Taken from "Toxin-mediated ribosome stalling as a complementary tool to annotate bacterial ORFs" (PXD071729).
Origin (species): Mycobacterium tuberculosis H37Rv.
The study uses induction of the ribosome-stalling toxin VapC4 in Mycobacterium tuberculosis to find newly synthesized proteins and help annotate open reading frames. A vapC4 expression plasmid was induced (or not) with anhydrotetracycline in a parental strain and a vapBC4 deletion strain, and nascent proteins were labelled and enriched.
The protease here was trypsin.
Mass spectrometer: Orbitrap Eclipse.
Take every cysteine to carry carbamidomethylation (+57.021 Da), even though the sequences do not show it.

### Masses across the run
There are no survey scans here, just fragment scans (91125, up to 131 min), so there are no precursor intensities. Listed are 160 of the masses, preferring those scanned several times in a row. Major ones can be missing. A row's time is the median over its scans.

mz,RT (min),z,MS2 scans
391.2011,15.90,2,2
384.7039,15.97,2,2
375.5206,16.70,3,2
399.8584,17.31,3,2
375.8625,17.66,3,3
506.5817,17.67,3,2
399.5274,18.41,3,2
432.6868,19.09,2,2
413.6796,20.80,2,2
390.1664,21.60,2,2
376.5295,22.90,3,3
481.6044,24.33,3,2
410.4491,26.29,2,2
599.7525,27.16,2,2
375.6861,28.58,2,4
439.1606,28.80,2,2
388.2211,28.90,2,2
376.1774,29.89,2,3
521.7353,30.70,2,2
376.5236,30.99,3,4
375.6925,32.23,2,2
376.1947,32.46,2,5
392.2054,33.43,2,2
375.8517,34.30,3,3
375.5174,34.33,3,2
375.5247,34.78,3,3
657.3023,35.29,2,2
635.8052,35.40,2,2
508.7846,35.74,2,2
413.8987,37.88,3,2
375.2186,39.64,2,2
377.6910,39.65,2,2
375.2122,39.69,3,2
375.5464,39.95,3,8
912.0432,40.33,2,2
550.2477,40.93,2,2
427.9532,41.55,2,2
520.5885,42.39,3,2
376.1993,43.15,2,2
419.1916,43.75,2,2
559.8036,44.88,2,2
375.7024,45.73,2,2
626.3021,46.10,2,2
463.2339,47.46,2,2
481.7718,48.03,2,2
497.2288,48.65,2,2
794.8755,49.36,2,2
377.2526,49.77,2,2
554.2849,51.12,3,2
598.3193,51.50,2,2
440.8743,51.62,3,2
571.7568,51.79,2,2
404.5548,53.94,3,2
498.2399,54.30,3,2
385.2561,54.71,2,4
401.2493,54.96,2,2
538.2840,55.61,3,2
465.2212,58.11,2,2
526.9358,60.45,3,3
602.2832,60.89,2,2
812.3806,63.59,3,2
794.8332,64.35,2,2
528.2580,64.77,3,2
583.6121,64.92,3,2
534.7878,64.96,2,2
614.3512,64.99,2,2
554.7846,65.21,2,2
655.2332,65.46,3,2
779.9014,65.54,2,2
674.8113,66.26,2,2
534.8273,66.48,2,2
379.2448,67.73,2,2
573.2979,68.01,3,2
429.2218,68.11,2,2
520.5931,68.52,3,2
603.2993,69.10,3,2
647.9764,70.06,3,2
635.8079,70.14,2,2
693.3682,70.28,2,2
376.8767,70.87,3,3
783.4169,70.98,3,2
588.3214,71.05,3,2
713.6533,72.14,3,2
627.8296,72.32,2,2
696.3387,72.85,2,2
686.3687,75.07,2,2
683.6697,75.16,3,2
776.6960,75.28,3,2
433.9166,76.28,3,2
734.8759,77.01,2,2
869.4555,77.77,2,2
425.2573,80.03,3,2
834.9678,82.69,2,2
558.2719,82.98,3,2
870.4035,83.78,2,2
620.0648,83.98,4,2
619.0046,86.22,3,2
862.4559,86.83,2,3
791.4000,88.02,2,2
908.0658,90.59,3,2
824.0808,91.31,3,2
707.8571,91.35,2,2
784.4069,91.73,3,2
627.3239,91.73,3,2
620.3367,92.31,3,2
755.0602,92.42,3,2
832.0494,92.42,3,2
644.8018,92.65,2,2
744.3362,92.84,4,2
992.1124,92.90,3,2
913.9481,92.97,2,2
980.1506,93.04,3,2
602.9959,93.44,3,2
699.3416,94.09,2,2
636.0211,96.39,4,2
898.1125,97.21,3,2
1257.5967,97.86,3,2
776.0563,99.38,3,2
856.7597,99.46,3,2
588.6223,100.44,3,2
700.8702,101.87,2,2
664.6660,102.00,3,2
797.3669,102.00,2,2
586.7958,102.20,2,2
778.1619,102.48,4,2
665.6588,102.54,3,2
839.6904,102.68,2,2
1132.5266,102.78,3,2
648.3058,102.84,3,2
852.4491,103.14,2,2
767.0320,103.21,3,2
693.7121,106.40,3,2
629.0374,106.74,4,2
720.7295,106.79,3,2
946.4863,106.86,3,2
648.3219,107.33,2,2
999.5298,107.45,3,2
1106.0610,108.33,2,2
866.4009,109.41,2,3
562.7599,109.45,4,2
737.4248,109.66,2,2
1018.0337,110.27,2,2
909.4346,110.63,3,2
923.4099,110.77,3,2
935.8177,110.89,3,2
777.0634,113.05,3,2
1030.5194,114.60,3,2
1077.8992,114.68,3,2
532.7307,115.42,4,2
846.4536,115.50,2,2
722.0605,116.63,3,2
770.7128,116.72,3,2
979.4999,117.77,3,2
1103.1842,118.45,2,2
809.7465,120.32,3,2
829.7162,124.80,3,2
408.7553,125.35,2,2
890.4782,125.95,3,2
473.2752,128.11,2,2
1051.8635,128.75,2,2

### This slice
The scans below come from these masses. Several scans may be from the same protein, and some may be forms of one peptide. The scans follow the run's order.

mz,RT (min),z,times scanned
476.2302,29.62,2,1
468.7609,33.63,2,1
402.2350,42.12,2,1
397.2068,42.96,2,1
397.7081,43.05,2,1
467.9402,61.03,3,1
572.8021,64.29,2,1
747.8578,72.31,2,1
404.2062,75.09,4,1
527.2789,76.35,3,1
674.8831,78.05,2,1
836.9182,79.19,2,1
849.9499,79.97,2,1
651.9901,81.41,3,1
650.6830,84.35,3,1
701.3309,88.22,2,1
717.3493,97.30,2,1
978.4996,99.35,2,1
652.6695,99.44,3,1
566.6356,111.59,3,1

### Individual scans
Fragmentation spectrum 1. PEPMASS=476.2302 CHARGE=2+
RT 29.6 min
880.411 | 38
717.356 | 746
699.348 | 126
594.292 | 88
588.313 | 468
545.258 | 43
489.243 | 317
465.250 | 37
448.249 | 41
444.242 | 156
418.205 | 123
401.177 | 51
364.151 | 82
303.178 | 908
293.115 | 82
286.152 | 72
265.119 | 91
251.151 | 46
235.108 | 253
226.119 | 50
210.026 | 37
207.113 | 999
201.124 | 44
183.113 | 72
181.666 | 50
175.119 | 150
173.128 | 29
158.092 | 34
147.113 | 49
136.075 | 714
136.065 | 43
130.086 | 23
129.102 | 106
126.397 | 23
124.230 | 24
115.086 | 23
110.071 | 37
Assignment: AYEVADQR, 0.99
Protein: Bifunctional (p)ppGpp synthase/hydrolase RelA (relA, P9WHG9)
Labelled peaks: 175.119 y1 +R, 303.178 y2 +Q, 418.205 y3 +D, 489.243 y4 +A, 588.313 y5 +V, 717.356 y6 +E, 880.411 y7 +Y, 235.108 b2 +AY, 364.151 b3 +E, 158.092 y1-NH3, 286.152 y2-NH3, 401.177 y3-NH3, 699.348 y6-H2O, 207.113 a2, 265.119 internal-YE-CO, 293.115 internal-YE, 136.075 imm Y

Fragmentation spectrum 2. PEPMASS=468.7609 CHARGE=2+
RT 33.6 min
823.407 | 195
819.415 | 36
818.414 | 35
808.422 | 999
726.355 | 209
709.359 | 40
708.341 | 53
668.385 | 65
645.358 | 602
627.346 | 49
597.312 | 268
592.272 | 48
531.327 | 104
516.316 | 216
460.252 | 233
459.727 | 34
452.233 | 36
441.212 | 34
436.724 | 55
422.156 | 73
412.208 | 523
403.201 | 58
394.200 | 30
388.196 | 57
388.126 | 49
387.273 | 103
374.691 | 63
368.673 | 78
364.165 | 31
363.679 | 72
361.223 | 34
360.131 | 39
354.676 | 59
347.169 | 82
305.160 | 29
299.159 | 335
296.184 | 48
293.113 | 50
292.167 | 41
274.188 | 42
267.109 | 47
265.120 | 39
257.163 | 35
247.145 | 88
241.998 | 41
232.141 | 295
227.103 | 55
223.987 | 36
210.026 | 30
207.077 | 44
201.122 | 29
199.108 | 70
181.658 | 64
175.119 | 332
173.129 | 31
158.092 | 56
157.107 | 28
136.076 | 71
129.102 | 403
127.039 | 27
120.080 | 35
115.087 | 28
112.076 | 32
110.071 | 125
Assignment: KYEEIVR, 0.99
Protein: Bifunctional (p)ppGpp synthase/hydrolase RelA (relA, P9WHG9)
Labelled peaks: 175.119 y1 +R, 274.188 y2 +V, 387.273 y3 +I, 516.316 y4 +E, 645.358 y5 +E, 808.422 y6 +Y, 292.167 b2 +KY, 157.107 y1-H2O, 158.092 y1-NH3, 257.163 y2-NH3, 627.346 y5-H2O, 403.201 b3-H2O, 460.252 precursor-NH3++, 422.156 internal-YEE, 136.076 imm Y

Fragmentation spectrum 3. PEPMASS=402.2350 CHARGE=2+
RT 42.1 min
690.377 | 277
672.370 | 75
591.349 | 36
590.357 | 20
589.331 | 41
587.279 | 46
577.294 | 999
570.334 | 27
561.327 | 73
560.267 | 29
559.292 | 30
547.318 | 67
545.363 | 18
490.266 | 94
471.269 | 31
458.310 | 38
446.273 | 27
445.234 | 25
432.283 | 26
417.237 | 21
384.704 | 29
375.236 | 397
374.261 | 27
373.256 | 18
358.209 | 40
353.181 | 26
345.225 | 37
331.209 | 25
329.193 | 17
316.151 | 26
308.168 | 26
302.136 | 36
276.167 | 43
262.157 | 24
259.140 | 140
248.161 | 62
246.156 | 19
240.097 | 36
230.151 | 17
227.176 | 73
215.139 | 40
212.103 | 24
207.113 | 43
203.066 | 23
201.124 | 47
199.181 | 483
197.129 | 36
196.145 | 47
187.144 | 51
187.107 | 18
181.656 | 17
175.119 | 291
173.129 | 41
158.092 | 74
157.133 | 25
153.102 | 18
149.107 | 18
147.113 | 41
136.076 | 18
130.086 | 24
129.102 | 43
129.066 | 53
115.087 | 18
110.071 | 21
Assignment: LLSDVTR, 0.99
Protein: Bifunctional (p)ppGpp synthase/hydrolase RelA (relA, P9WHG9)
Labelled peaks: 175.119 y1 +R, 276.167 y2 +T, 375.236 y3 +V, 490.266 y4 +D, 577.294 y5 +S, 690.377 y6 +L, 227.176 b2 +LL, 158.092 y1-NH3, 259.140 y2-NH3, 358.209 y3-NH3, 560.267 y5-NH3, 672.370 y6-H2O, 199.181 a2, 173.129 internal-LS-CO, 201.124 internal-LS, 203.066 internal-SD, 302.136 internal-SDV, 316.151 internal-LSD

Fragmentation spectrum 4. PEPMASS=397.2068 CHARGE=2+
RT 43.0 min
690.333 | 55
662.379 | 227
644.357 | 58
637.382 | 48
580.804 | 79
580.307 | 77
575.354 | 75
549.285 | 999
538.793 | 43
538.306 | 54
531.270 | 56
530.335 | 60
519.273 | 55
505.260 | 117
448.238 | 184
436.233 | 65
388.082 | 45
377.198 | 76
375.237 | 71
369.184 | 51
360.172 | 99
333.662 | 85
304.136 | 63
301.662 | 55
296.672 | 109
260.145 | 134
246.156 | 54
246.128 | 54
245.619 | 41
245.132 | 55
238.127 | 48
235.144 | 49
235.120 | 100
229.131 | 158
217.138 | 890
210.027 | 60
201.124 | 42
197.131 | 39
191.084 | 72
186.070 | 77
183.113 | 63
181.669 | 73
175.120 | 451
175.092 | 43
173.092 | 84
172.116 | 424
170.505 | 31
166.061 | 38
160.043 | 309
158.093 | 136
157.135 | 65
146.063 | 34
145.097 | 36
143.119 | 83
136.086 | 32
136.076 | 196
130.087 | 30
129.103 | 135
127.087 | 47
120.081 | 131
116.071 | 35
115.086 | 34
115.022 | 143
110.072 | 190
Assignment: MITAMAR, 0.99
Protein: Bifunctional (p)ppGpp synthase/hydrolase RelA (relA, P9WHG9)
Labelled peaks: 175.120 y1 +R, 246.156 y2 +A, 377.198 y3 +M, 448.238 y4 +A, 549.285 y5 +T, 245.132 b2 +MI, 158.093 y1-NH3, 229.131 y2-NH3, 360.172 y3-NH3, 531.270 y5-H2O, 644.357 y6-H2O, 217.138 a2, 145.097 internal-TA-CO, 173.092 internal-TA, 304.136 internal-TAM

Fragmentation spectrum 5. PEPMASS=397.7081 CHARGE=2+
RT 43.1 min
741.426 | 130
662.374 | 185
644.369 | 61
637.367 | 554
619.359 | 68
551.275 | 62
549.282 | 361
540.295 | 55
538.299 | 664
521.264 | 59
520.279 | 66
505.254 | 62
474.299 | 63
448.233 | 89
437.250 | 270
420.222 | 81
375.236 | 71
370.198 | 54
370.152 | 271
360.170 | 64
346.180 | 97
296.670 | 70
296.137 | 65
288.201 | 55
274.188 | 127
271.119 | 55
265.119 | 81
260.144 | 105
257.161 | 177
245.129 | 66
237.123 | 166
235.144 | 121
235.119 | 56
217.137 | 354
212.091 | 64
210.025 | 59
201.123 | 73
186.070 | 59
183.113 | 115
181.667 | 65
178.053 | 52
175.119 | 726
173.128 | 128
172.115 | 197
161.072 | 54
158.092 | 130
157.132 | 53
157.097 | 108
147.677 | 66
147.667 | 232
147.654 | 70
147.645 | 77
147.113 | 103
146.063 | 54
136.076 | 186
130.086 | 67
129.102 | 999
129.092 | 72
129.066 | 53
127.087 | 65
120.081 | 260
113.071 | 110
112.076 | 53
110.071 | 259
Assignment: MITAMAR with an M+1 precursor, 0.90
Protein: Bifunctional (p)ppGpp synthase/hydrolase RelA (relA, P9WHG9)
Labelled peaks: 175.119 y1 +R, 448.233 y4 +AMA, 549.282 y5 +T, 245.129 b2 +MI, 346.180 b3 +T, 158.092 y1-NH3, 360.170 y3-NH3, 217.137 a2

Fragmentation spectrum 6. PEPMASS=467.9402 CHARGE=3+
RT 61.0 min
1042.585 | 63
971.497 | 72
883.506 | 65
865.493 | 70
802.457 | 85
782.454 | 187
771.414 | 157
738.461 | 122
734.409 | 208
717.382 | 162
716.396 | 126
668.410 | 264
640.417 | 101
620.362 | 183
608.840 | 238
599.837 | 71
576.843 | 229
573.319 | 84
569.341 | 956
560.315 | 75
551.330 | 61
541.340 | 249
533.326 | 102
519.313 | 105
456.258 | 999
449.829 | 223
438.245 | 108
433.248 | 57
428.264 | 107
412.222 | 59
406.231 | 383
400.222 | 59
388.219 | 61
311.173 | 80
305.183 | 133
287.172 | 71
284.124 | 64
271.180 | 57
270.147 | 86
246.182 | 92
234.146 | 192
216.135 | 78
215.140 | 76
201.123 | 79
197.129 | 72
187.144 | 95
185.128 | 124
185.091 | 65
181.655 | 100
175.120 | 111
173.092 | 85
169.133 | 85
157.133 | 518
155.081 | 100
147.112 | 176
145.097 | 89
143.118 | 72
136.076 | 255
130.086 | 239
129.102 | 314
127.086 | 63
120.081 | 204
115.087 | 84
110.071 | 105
Assignment: VRAEIVNTLTASK, 0.99
Protein: Bifunctional (p)ppGpp synthase/hydrolase RelA (relA, P9WHG9)
Labelled peaks: 147.112 y1 +K, 234.146 y2 +S, 305.183 y3 +A, 406.231 y4 +T, 519.313 y5 +L, 620.362 y6 +T, 734.409 y7 +N, 456.258 b4, 569.341 b5 +I, 668.410 b6 +V, 782.454 b7 +N, 883.506 b8 +T, 129.102 y1-H2O, 130.086 y1-NH3, 216.135 y2-H2O, 287.172 y3-H2O, 388.219 y4-H2O, 716.396 y7-H2O, 717.382 y7-NH3, 120.081 b2-NH3++, 438.245 b4-H2O, 551.330 b5-H2O, 865.493 b8-H2O, 433.248 b8-H2O++, 428.264 a4, 640.417 a6, 145.097 internal-TA-CO, 155.081 internal-TA-H2O, 173.092 internal-TA, 187.144 internal-TL-CO, 197.129 internal-TL-H2O, 215.140 internal-TL

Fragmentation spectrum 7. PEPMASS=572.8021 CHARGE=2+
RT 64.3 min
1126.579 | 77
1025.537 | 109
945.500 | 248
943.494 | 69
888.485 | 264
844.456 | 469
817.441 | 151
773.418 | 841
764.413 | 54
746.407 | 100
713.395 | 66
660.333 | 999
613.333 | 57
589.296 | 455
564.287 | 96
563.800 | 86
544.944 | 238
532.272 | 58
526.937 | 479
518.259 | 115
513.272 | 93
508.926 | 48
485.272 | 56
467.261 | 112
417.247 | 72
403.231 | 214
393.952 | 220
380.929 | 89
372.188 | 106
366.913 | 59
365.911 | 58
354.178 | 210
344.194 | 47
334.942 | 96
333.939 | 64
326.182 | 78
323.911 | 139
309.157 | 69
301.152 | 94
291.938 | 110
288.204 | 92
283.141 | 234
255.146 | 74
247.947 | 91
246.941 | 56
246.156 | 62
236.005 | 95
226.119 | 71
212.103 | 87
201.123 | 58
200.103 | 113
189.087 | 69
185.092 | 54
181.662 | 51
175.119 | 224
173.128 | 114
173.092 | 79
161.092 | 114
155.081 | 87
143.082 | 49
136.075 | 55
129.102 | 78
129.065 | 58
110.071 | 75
Assignment: AGATALAADLDR, 0.99
Protein: Proline--tRNA ligase (proS, P9WFT9)
Labelled peaks: 175.119 y1 +R, 403.231 y3 +LD, 518.259 y4 +D, 589.296 y5 +A, 660.333 y6 +A, 773.418 y7 +L, 844.456 y8 +A, 945.500 y9 +T, 129.065 b2 +AG, 200.103 b3 +A, 301.152 b4 +T, 372.188 b5 +A, 485.272 b6 +L, 283.141 b4-H2O, 354.178 b5-H2O, 467.261 b6-H2O, 344.194 a5, 563.800 precursor-H2O++, 564.287 precursor-NH3++, 143.082 internal-AA, 155.081 internal-AT-H2O, 173.092 internal-AT

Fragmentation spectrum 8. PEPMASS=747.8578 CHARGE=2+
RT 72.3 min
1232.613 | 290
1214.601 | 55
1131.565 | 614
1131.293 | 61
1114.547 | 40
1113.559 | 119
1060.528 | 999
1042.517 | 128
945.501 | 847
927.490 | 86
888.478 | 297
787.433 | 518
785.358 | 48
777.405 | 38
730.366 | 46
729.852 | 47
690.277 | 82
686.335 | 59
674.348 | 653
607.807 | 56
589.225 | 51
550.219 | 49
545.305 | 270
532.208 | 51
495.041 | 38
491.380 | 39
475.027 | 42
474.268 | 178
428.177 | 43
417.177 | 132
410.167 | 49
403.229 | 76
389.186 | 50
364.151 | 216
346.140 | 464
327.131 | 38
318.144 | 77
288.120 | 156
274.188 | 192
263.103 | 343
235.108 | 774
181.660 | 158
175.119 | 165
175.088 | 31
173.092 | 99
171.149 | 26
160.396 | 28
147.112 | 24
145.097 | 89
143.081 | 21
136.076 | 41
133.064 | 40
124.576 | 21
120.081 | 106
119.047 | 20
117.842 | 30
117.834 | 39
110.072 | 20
Assignment: DFTADGTIEAAEVR, 0.99
Protein: Proline--tRNA ligase (proS, P9WFT9)
Labelled peaks: 175.119 y1 +R, 274.188 y2 +V, 403.229 y3 +E, 474.268 y4 +A, 545.305 y5 +A, 674.348 y6 +E, 787.433 y7 +I, 888.478 y8 +T, 945.501 y9 +G, 1060.528 y10 +D, 1131.565 y11 +A, 1232.613 y12 +T, 263.103 b2 +DF, 364.151 b3 +T, 550.219 b5 +AD, 927.490 y9-H2O, 1042.517 y10-H2O, 1113.559 y11-H2O, 1114.547 y11-NH3, 1214.601 y12-H2O, 607.807 y12-H2O++, 346.140 b3-H2O, 417.177 b4-H2O, 532.208 b5-H2O, 589.225 b6-H2O, 690.277 b7-H2O, 235.108 a2, 143.081 internal-AA, 145.097 internal-TA-CO, 173.092 internal-TA, 288.120 internal-TAD, 120.081 imm F

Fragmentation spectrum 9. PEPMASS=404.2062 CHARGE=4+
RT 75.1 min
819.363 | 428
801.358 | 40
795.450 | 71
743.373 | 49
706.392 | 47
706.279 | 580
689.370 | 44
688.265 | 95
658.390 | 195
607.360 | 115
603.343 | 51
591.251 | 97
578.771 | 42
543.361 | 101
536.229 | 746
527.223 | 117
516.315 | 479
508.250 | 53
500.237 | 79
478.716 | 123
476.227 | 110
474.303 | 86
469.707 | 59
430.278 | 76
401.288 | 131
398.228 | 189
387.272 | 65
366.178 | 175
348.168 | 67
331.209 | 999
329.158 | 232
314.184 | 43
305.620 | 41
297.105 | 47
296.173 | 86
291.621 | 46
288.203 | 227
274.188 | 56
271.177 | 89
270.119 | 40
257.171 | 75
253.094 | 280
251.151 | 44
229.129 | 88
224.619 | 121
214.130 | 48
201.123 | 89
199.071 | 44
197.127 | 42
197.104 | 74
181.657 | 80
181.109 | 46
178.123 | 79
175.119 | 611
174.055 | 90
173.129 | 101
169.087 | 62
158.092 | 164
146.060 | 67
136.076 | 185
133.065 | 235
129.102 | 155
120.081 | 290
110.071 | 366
Assignment: GRDFDDIHDLVGVR, 0.99
Protein: Bifunctional (p)ppGpp synthase/hydrolase RelA (relA, P9WHG9)
Labelled peaks: 175.119 y1 +R, 274.188 y2 +V, 331.209 y3 +G, 430.278 y4 +V, 543.361 y5 +L, 658.390 y6 +D, 795.450 y7 +H, 398.228 y7++, 214.130 b2 +GR, 329.158 b3 +D, 476.227 b4 +F, 591.251 b5 +D, 706.279 b6 +D, 819.363 b7 +I, 478.716 b8++ +H, 536.229 b9++ +D, 158.092 y1-NH3, 314.184 y3-NH3, 197.104 b2-NH3, 688.265 b6-H2O, 801.358 b7-H2O, 469.707 b8-H2O++, 527.223 b9-H2O++, 251.151 internal-IH, 253.094 internal-HD, 366.178 internal-DIH, 110.071 imm H, 120.081 imm F

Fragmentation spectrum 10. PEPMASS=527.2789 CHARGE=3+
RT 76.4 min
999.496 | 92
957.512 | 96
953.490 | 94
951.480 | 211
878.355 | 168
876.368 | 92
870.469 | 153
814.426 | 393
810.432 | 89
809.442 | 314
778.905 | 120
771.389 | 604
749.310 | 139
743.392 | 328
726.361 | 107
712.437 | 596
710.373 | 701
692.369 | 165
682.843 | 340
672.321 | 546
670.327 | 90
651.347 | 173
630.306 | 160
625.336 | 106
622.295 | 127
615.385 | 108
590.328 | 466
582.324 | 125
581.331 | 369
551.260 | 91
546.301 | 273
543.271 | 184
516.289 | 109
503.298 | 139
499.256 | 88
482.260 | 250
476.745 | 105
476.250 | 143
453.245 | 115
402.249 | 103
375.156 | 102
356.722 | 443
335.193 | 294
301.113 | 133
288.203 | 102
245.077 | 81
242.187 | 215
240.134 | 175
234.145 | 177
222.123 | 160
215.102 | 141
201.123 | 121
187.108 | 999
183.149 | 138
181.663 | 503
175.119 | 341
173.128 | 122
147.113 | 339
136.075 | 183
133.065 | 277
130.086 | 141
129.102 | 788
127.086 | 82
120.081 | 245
Assignment: KLEN[Deamidated]GEVVEVFTSK, 0.95
Protein: Bifunctional (p)ppGpp synthase/hydrolase RelA (relA, P9WHG9)
Labelled peaks: 147.113 y1 +K, 234.145 y2 +S, 335.193 y3 +T, 482.260 y4 +F, 581.331 y5 +V, 710.373 y6 +E, 809.442 y7 +V, 726.361 y13++, 242.187 b2 +KL, 543.271 b5 +EN[Deamidated]G, 672.321 b6 +E, 771.389 b7 +V, 999.496 b9 +VE, 129.102 y1-H2O, 130.086 y1-NH3, 692.369 y6-H2O, 743.392 a7, 120.081 imm F

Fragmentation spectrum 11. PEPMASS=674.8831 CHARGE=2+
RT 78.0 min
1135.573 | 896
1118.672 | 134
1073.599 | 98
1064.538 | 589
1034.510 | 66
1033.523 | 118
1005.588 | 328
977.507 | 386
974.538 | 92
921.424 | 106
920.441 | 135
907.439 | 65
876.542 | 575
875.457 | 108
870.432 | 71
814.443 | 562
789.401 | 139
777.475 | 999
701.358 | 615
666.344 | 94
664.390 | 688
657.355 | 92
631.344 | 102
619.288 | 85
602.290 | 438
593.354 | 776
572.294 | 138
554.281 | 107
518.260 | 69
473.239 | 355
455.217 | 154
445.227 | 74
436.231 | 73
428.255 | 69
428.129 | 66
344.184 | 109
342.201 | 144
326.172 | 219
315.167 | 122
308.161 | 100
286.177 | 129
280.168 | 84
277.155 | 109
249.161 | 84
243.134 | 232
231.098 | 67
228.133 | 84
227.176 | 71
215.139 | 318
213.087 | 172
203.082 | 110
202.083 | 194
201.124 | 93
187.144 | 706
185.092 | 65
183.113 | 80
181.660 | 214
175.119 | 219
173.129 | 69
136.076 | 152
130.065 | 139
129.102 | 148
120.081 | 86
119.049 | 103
Assignment: ETLEVIAPLAHR, 0.99
Protein: Bifunctional (p)ppGpp synthase/hydrolase RelA (relA, P9WHG9)
Labelled peaks: 175.119 y1 +R, 593.354 y5, 664.390 y6 +A, 777.475 y7 +I, 876.542 y8 +V, 1005.588 y9 +E, 1118.672 y10 +L, 231.098 b2 +ET, 344.184 b3 +L, 572.294 b5 +EV, 213.087 b2-H2O, 326.172 b3-H2O, 455.217 b4-H2O, 554.281 b5-H2O, 342.201 internal-LEV
Probably co-isolated: SNILMLGPTGCGK [z=2] - 202.083 b2, 315.167 b3, 428.255 b4, 619.288 y6, 920.441 y9, 1033.523 y10

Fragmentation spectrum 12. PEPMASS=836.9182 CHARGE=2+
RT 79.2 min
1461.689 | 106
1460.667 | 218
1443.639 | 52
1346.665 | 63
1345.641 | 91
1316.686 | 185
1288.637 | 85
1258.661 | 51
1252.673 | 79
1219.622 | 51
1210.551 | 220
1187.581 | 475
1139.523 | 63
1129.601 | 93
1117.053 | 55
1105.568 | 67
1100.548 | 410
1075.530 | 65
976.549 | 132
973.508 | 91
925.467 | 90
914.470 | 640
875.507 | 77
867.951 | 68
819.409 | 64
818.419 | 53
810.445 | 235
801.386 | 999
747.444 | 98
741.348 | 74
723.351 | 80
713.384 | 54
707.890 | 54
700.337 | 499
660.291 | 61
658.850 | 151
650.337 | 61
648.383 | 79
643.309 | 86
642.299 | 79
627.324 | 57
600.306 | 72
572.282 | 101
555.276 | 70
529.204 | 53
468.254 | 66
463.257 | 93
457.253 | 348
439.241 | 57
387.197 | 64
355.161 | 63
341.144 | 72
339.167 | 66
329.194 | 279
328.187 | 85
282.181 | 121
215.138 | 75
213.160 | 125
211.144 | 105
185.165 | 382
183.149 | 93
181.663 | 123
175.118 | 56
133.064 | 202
Assignment: IVDGTSWITGADQPGR, 0.99
Protein: Proline--tRNA ligase (proS, P9WFT9)
Labelled peaks: 175.118 y1 +R, 329.194 y3 +PG, 457.253 y4 +Q, 572.282 y5 +D, 700.337 y7 +GA, 801.386 y8 +T, 914.470 y9 +I, 1100.548 y10 +W, 1187.581 y11 +S, 1288.637 y12 +T, 1345.641 y13 +G, 1460.667 y14 +D, 213.160 b2 +IV, 328.187 b3 +D, 973.508 b9, 439.241 y4-H2O, 1443.639 y14-NH3, 555.276 b6-H2O, 185.165 a2, 215.138 internal-IT, 341.144 internal-DQP
Probably co-isolated: ELNPNETQVLAM[Oxidation]AVK [z=2] - 747.444 y7, 875.507 y8, 976.549 y9, 1316.686 y12

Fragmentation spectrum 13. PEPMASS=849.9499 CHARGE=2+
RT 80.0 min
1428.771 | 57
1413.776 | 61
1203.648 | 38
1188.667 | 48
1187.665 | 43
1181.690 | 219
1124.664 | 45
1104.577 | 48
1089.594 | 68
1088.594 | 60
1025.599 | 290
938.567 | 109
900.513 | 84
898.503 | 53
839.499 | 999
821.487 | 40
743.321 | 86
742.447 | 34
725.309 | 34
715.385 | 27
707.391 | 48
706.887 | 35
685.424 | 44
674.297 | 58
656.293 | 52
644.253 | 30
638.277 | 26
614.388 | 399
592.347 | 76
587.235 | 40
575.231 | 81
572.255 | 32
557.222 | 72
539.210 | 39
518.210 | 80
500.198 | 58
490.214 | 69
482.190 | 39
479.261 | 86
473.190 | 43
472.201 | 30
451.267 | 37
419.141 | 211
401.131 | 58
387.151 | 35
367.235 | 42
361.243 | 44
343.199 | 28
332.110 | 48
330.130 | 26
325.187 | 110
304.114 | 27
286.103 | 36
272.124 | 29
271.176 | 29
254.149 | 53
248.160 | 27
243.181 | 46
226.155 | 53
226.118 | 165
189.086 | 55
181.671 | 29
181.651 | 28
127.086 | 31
Assignment: STDDVGVSVPGAPGVLTK, 0.99
Protein: Bifunctional (p)ppGpp synthase/hydrolase RelA (relA, P9WHG9)
Labelled peaks: 248.160 y2 +TK, 361.243 y3 +L, 614.388 y6 +PGV, 685.424 y7 +A, 742.447 y8 +G, 839.499 y9 +P, 938.567 y10 +V, 1025.599 y11 +S, 1124.664 y12 +V, 1181.690 y13 +G, 189.086 b2 +ST, 304.114 b3 +D, 419.141 b4 +D, 518.210 b5 +V, 575.231 b6 +G, 674.297 b7 +V, 821.487 y9-H2O, 286.103 b3-H2O, 401.131 b4-H2O, 500.198 b5-H2O, 557.222 b6-H2O, 656.293 b7-H2O, 743.321 b8-H2O, 490.214 a5, 226.118 internal-PGA, 254.149 internal-VPG, 272.124 internal-DVG, 325.187 internal-VPGA, 330.130 internal-DDV, 332.110 internal-TDD, 343.199 internal-VGVS, 367.235 internal-PGVL, 387.151 internal-DDVG, 479.261 internal-PGAPGV

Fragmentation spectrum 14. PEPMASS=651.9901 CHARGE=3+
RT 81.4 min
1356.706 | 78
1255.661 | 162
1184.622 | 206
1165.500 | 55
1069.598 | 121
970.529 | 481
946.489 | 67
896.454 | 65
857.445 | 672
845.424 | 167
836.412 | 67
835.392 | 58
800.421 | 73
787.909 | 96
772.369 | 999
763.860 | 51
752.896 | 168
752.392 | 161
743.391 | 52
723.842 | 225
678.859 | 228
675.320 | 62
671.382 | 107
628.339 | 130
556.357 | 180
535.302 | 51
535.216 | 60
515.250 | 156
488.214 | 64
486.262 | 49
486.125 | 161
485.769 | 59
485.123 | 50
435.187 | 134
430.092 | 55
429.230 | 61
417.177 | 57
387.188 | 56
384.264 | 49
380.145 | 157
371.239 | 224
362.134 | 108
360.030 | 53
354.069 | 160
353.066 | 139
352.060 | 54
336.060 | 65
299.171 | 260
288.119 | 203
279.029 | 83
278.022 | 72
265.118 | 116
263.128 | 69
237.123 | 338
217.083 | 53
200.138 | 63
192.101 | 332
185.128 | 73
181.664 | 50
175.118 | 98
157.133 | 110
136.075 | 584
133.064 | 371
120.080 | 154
Assignment: YTDAFTADVLGEDGKPVR, 0.99
Protein: Proline--tRNA ligase (proS, P9WFT9)
Labelled peaks: 175.118 y1 +R, 371.239 y3 +PV, 556.357 y5 +GK, 671.382 y6 +D, 800.421 y7 +E, 857.445 y8 +G, 429.230 y8++, 970.529 y9 +L, 485.769 y9++, 1069.598 y10 +V, 535.302 y10++, 1184.622 y11 +D, 1255.661 y12 +A, 628.339 y12++, 1356.706 y13 +T, 678.859 y13++, 752.392 y14++ +F, 787.909 y15++ +A, 845.424 y16++ +D, 265.118 b2 +YT, 380.145 b3 +D, 743.391 y14-H2O++, 836.412 y16-H2O++, 362.134 b3-H2O, 237.123 a2, 217.083 internal-TD, 288.119 internal-TDA, 387.188 internal-TADV, 435.187 internal-TDAF, 120.080 imm F, 136.075 imm Y, 752.896 y14++ isotope

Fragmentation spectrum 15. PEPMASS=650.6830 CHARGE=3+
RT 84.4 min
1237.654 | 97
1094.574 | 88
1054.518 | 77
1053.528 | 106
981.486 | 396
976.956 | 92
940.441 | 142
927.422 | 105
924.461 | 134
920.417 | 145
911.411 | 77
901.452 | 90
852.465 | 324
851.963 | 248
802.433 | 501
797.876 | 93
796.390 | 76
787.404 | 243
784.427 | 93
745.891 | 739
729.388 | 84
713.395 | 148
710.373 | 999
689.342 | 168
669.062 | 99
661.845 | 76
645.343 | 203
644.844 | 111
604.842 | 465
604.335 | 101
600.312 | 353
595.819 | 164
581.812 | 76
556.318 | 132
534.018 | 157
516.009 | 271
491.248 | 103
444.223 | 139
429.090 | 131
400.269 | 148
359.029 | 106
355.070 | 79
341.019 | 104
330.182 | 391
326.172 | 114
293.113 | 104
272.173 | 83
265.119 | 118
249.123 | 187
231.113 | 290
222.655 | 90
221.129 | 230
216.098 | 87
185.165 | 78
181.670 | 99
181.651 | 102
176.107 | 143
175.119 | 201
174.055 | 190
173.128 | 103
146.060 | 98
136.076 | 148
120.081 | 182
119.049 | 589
Assignment: VRQPGGDTELLAIGVPGDR, 0.90
Protein: Proline--tRNA ligase (proS, P9WFT9)
Labelled peaks: 175.119 y1 +R, 444.223 y4 +PGD, 600.312 y6 +GV, 713.395 y7 +I, 784.427 y8 +A, 940.441 b9, 1053.528 b10 +L, 1237.654 b12 +LA, 802.433 b16++, 120.081 b2-NH3++
Probably co-isolated: FTVIAPDLLGHGQSDKPR [z=3] - 249.123 b2, 272.173 y2, 400.269 y3, 787.404 y7, 924.461 y8, 981.486 y9, 1094.574 y10

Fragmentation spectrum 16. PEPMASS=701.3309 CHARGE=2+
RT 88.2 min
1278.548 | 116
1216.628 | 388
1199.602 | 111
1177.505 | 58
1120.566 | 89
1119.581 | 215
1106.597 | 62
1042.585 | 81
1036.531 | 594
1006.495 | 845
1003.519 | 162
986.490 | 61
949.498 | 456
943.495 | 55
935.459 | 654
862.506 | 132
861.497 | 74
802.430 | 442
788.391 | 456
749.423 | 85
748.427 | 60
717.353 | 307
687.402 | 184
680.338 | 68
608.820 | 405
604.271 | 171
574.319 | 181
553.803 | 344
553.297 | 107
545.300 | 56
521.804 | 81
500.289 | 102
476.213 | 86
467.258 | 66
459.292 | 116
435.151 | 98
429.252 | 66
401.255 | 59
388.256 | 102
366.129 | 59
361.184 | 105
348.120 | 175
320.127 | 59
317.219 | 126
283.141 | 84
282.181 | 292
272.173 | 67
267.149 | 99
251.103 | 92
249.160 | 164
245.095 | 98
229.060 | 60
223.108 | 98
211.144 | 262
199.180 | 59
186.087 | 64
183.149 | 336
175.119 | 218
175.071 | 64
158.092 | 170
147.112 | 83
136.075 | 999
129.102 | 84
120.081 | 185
Assignment: DSYSFDIDAAGLK, 0.99
Protein: Proline--tRNA ligase (proS, P9WFT9)
Labelled peaks: 147.112 y1 +K, 317.219 y3 +GL, 388.256 y4 +A, 459.292 y5 +A, 574.319 y6 +D, 687.402 y7 +I, 802.430 y8 +D, 949.498 y9 +F, 1036.531 y10 +S, 1199.602 y11 +Y, 366.129 b3 +DSY, 129.102 y1-H2O, 348.120 b3-H2O, 435.151 b4-H2O, 175.071 a2, 120.081 imm F, 136.075 imm Y
Probably co-isolated: NAPLAFALQDADR [z=2] - 175.119 y1, 186.087 b2, 283.141 b3, 361.184 y3, 467.258 b5, 476.213 y4, 604.271 y5, 717.353 y6, 788.391 y7, 935.459 y8, 1006.495 y9, 1119.581 y10, 1216.628 y11

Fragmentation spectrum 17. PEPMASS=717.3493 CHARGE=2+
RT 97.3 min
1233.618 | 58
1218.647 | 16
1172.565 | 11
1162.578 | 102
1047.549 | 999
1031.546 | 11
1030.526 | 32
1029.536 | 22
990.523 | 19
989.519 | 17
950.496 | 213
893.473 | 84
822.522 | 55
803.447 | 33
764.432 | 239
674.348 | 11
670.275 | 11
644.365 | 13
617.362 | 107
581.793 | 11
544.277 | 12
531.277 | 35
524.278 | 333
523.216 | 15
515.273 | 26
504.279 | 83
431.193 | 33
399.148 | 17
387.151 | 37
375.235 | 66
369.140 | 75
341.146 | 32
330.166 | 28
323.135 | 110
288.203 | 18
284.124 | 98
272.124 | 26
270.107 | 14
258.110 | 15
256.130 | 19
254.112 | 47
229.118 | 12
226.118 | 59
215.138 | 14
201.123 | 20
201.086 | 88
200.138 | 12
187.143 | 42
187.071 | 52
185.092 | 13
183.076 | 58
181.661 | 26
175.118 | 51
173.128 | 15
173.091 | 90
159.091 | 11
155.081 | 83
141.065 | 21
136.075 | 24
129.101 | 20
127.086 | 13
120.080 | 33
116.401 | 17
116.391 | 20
Assignment: EAADPGEFLESLR, 0.99
Protein: Bifunctional (p)ppGpp synthase/hydrolase RelA (relA, P9WHG9)
Labelled peaks: 175.118 y1 +R, 288.203 y2 +L, 375.235 y3 +S, 504.279 y4 +E, 617.362 y5 +L, 764.432 y6 +F, 893.473 y7 +E, 950.496 y8 +G, 1047.549 y9 +P, 524.278 y9++, 1162.578 y10 +D, 581.793 y10++, 1233.618 y11 +A, 201.086 b2 +EA, 272.124 b3 +A, 387.151 b4 +D, 670.275 b7 +PGE, 1029.536 y9-H2O, 1030.526 y9-NH3, 515.273 y9-H2O++, 183.076 b2-H2O, 254.112 b3-H2O, 369.140 b4-H2O, 523.216 b6-H2O, 173.091 a2, 127.086 internal-PG-CO, 155.081 internal-PG, 173.128 internal-SL-CO, 187.071 internal-AD, 201.123 internal-SL, 258.110 internal-AAD, 270.107 internal-DPG, 284.124 internal-ADP, 330.166 internal-LES, 341.146 internal-ADPG, 399.148 internal-DPGE, 431.193 internal-PGEF, 544.277 internal-PGEFL, 120.080 imm F

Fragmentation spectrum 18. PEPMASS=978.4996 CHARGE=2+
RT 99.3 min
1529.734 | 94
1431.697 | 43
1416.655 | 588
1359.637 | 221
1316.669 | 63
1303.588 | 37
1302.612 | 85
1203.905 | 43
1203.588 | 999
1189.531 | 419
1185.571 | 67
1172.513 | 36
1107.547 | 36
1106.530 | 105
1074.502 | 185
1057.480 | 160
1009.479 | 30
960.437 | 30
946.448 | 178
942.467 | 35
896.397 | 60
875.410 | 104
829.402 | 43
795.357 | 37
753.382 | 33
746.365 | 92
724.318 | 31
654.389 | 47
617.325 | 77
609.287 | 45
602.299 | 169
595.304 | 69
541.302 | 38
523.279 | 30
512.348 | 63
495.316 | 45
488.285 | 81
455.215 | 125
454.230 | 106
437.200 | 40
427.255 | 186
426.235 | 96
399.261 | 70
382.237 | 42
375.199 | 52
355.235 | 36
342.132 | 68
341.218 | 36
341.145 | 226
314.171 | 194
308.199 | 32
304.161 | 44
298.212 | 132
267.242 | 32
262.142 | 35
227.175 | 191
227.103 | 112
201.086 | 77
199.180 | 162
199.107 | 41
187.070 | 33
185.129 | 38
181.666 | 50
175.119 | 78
Assignment: LLAELGGIDQAEEELAER, 0.99
Protein: Bifunctional (p)ppGpp synthase/hydrolase RelA (relA, P9WHG9)
Labelled peaks: 175.119 y1 +R, 304.161 y2 +E, 375.199 y3 +A, 488.285 y4 +L, 617.325 y5 +E, 746.365 y6 +E, 875.410 y7 +E, 946.448 y8 +A, 1074.502 y9 +Q, 1189.531 y10 +D, 1302.612 y11 +I, 1359.637 y12 +G, 1416.655 y13 +G, 1529.734 y14 +L, 227.175 b2 +LL, 298.212 b3 +A, 427.255 b4 +E, 1057.480 y9-NH3, 1172.513 y10-NH3, 199.180 a2, 399.261 a4, 185.129 internal-LA, 201.086 internal-AE, 314.171 internal-LAE, 341.218 internal-LGGI
Probably co-isolated: DAIPENLPPLTADFAEDK [z=2] - 187.070 b2, 262.142 y2, 609.287 y5, 724.318 y6, 753.382 b7, 896.397 y8, 1009.479 y9, 1106.530 y10, 1203.588 y11, 1316.669 y12

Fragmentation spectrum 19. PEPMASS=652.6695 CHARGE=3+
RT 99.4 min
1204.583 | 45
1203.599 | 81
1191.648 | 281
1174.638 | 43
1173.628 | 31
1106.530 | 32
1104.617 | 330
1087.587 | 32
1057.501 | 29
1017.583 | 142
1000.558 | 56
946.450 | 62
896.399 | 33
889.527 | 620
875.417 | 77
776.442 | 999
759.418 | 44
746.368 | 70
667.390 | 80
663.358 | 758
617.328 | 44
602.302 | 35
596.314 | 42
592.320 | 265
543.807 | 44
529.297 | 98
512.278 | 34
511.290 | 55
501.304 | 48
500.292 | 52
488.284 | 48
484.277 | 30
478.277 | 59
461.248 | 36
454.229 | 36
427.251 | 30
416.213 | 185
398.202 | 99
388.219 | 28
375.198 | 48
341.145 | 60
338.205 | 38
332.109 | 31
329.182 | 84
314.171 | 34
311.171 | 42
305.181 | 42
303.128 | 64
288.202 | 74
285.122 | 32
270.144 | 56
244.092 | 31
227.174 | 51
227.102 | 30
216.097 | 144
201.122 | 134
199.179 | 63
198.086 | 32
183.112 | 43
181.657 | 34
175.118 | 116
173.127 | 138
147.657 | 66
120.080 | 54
The same neutral mass as scan 18, in a different charge state and at about the same time. Recurring here: that scan's b4, y1, y3, y4, y5, y6, y7 and y8.
Assignment: LLAELGGIDQAEEELAER, 0.90
Protein: Bifunctional (p)ppGpp synthase/hydrolase RelA (relA, P9WHG9)
Labelled peaks: 175.118 y1 +R, 375.198 y3 +AE, 488.284 y4 +L, 617.328 y5 +E, 746.368 y6 +E, 875.417 y7 +E, 946.450 y8 +A, 227.174 b2 +LL, 427.251 b4 +AE, 199.179 a2

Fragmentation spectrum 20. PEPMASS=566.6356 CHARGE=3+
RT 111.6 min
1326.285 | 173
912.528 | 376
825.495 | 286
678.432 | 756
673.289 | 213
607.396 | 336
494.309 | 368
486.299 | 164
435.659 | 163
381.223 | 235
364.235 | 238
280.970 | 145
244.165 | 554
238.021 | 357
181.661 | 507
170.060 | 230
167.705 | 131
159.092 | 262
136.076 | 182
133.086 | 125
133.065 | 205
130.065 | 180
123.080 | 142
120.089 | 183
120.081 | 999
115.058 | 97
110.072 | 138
Assignment: WELEDLSFAILHPK, 0.99
Protein: Bifunctional (p)ppGpp synthase/hydrolase RelA (relA, P9WHG9)
Labelled peaks: 244.165 y2 +PK, 381.223 y3 +H, 494.309 y4 +L, 607.396 y5 +I, 678.432 y6 +A, 825.495 y7 +F, 912.528 y8 +S, 673.289 b5, 364.235 internal-ILH, 110.072 imm H, 120.081 imm F, 159.092 imm W

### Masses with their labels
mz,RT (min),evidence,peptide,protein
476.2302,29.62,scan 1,AYEVADQR,relA
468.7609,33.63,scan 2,KYEEIVR,relA
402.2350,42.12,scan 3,LLSDVTR,relA
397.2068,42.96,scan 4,MITAMAR,relA
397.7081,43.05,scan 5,MITAMAR with an M+1 precursor,relA
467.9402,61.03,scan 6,VRAEIVNTLTASK,relA
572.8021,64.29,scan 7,AGATALAADLDR,proS
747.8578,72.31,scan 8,DFTADGTIEAAEVR,proS
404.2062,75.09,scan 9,GRDFDDIHDLVGVR,relA
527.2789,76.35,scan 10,KLEN[Deamidated]GEVVEVFTSK,relA
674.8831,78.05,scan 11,ETLEVIAPLAHR,relA
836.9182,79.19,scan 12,IVDGTSWITGADQPGR,proS
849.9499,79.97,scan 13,STDDVGVSVPGAPGVLTK,relA
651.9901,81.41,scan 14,YTDAFTADVLGEDGKPVR,proS
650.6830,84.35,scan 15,VRQPGGDTELLAIGVPGDR,proS
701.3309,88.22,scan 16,DSYSFDIDAAGLK,proS
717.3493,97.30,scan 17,EAADPGEFLESLR,relA
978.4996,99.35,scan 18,LLAELGGIDQAEEELAER,relA
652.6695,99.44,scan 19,LLAELGGIDQAEEELAER,relA
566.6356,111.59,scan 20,WELEDLSFAILHPK,relA

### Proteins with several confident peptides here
- Scans 1, 2, 3, 4, 5, 6, 9, 10, 11, 13, 17, 18, 19 and 20: 12 peptides of Bifunctional (p)ppGpp synthase/hydrolase RelA (relA, P9WHG9). These scans cover residues 34-41, 128-134, 167-178, 186-206, 222-234, 257-270, 380-392, 448-461, 557-574, 586-603 and 673-679 of its 738 residues.
- Scans 7, 8, 12, 14, 15 and 16: 6 peptides of Proline--tRNA ligase (proS, P9WFT9). These scans cover residues 161-173, 294-312, 365-380, 390-403, 433-450 and 501-512 of its 582 residues.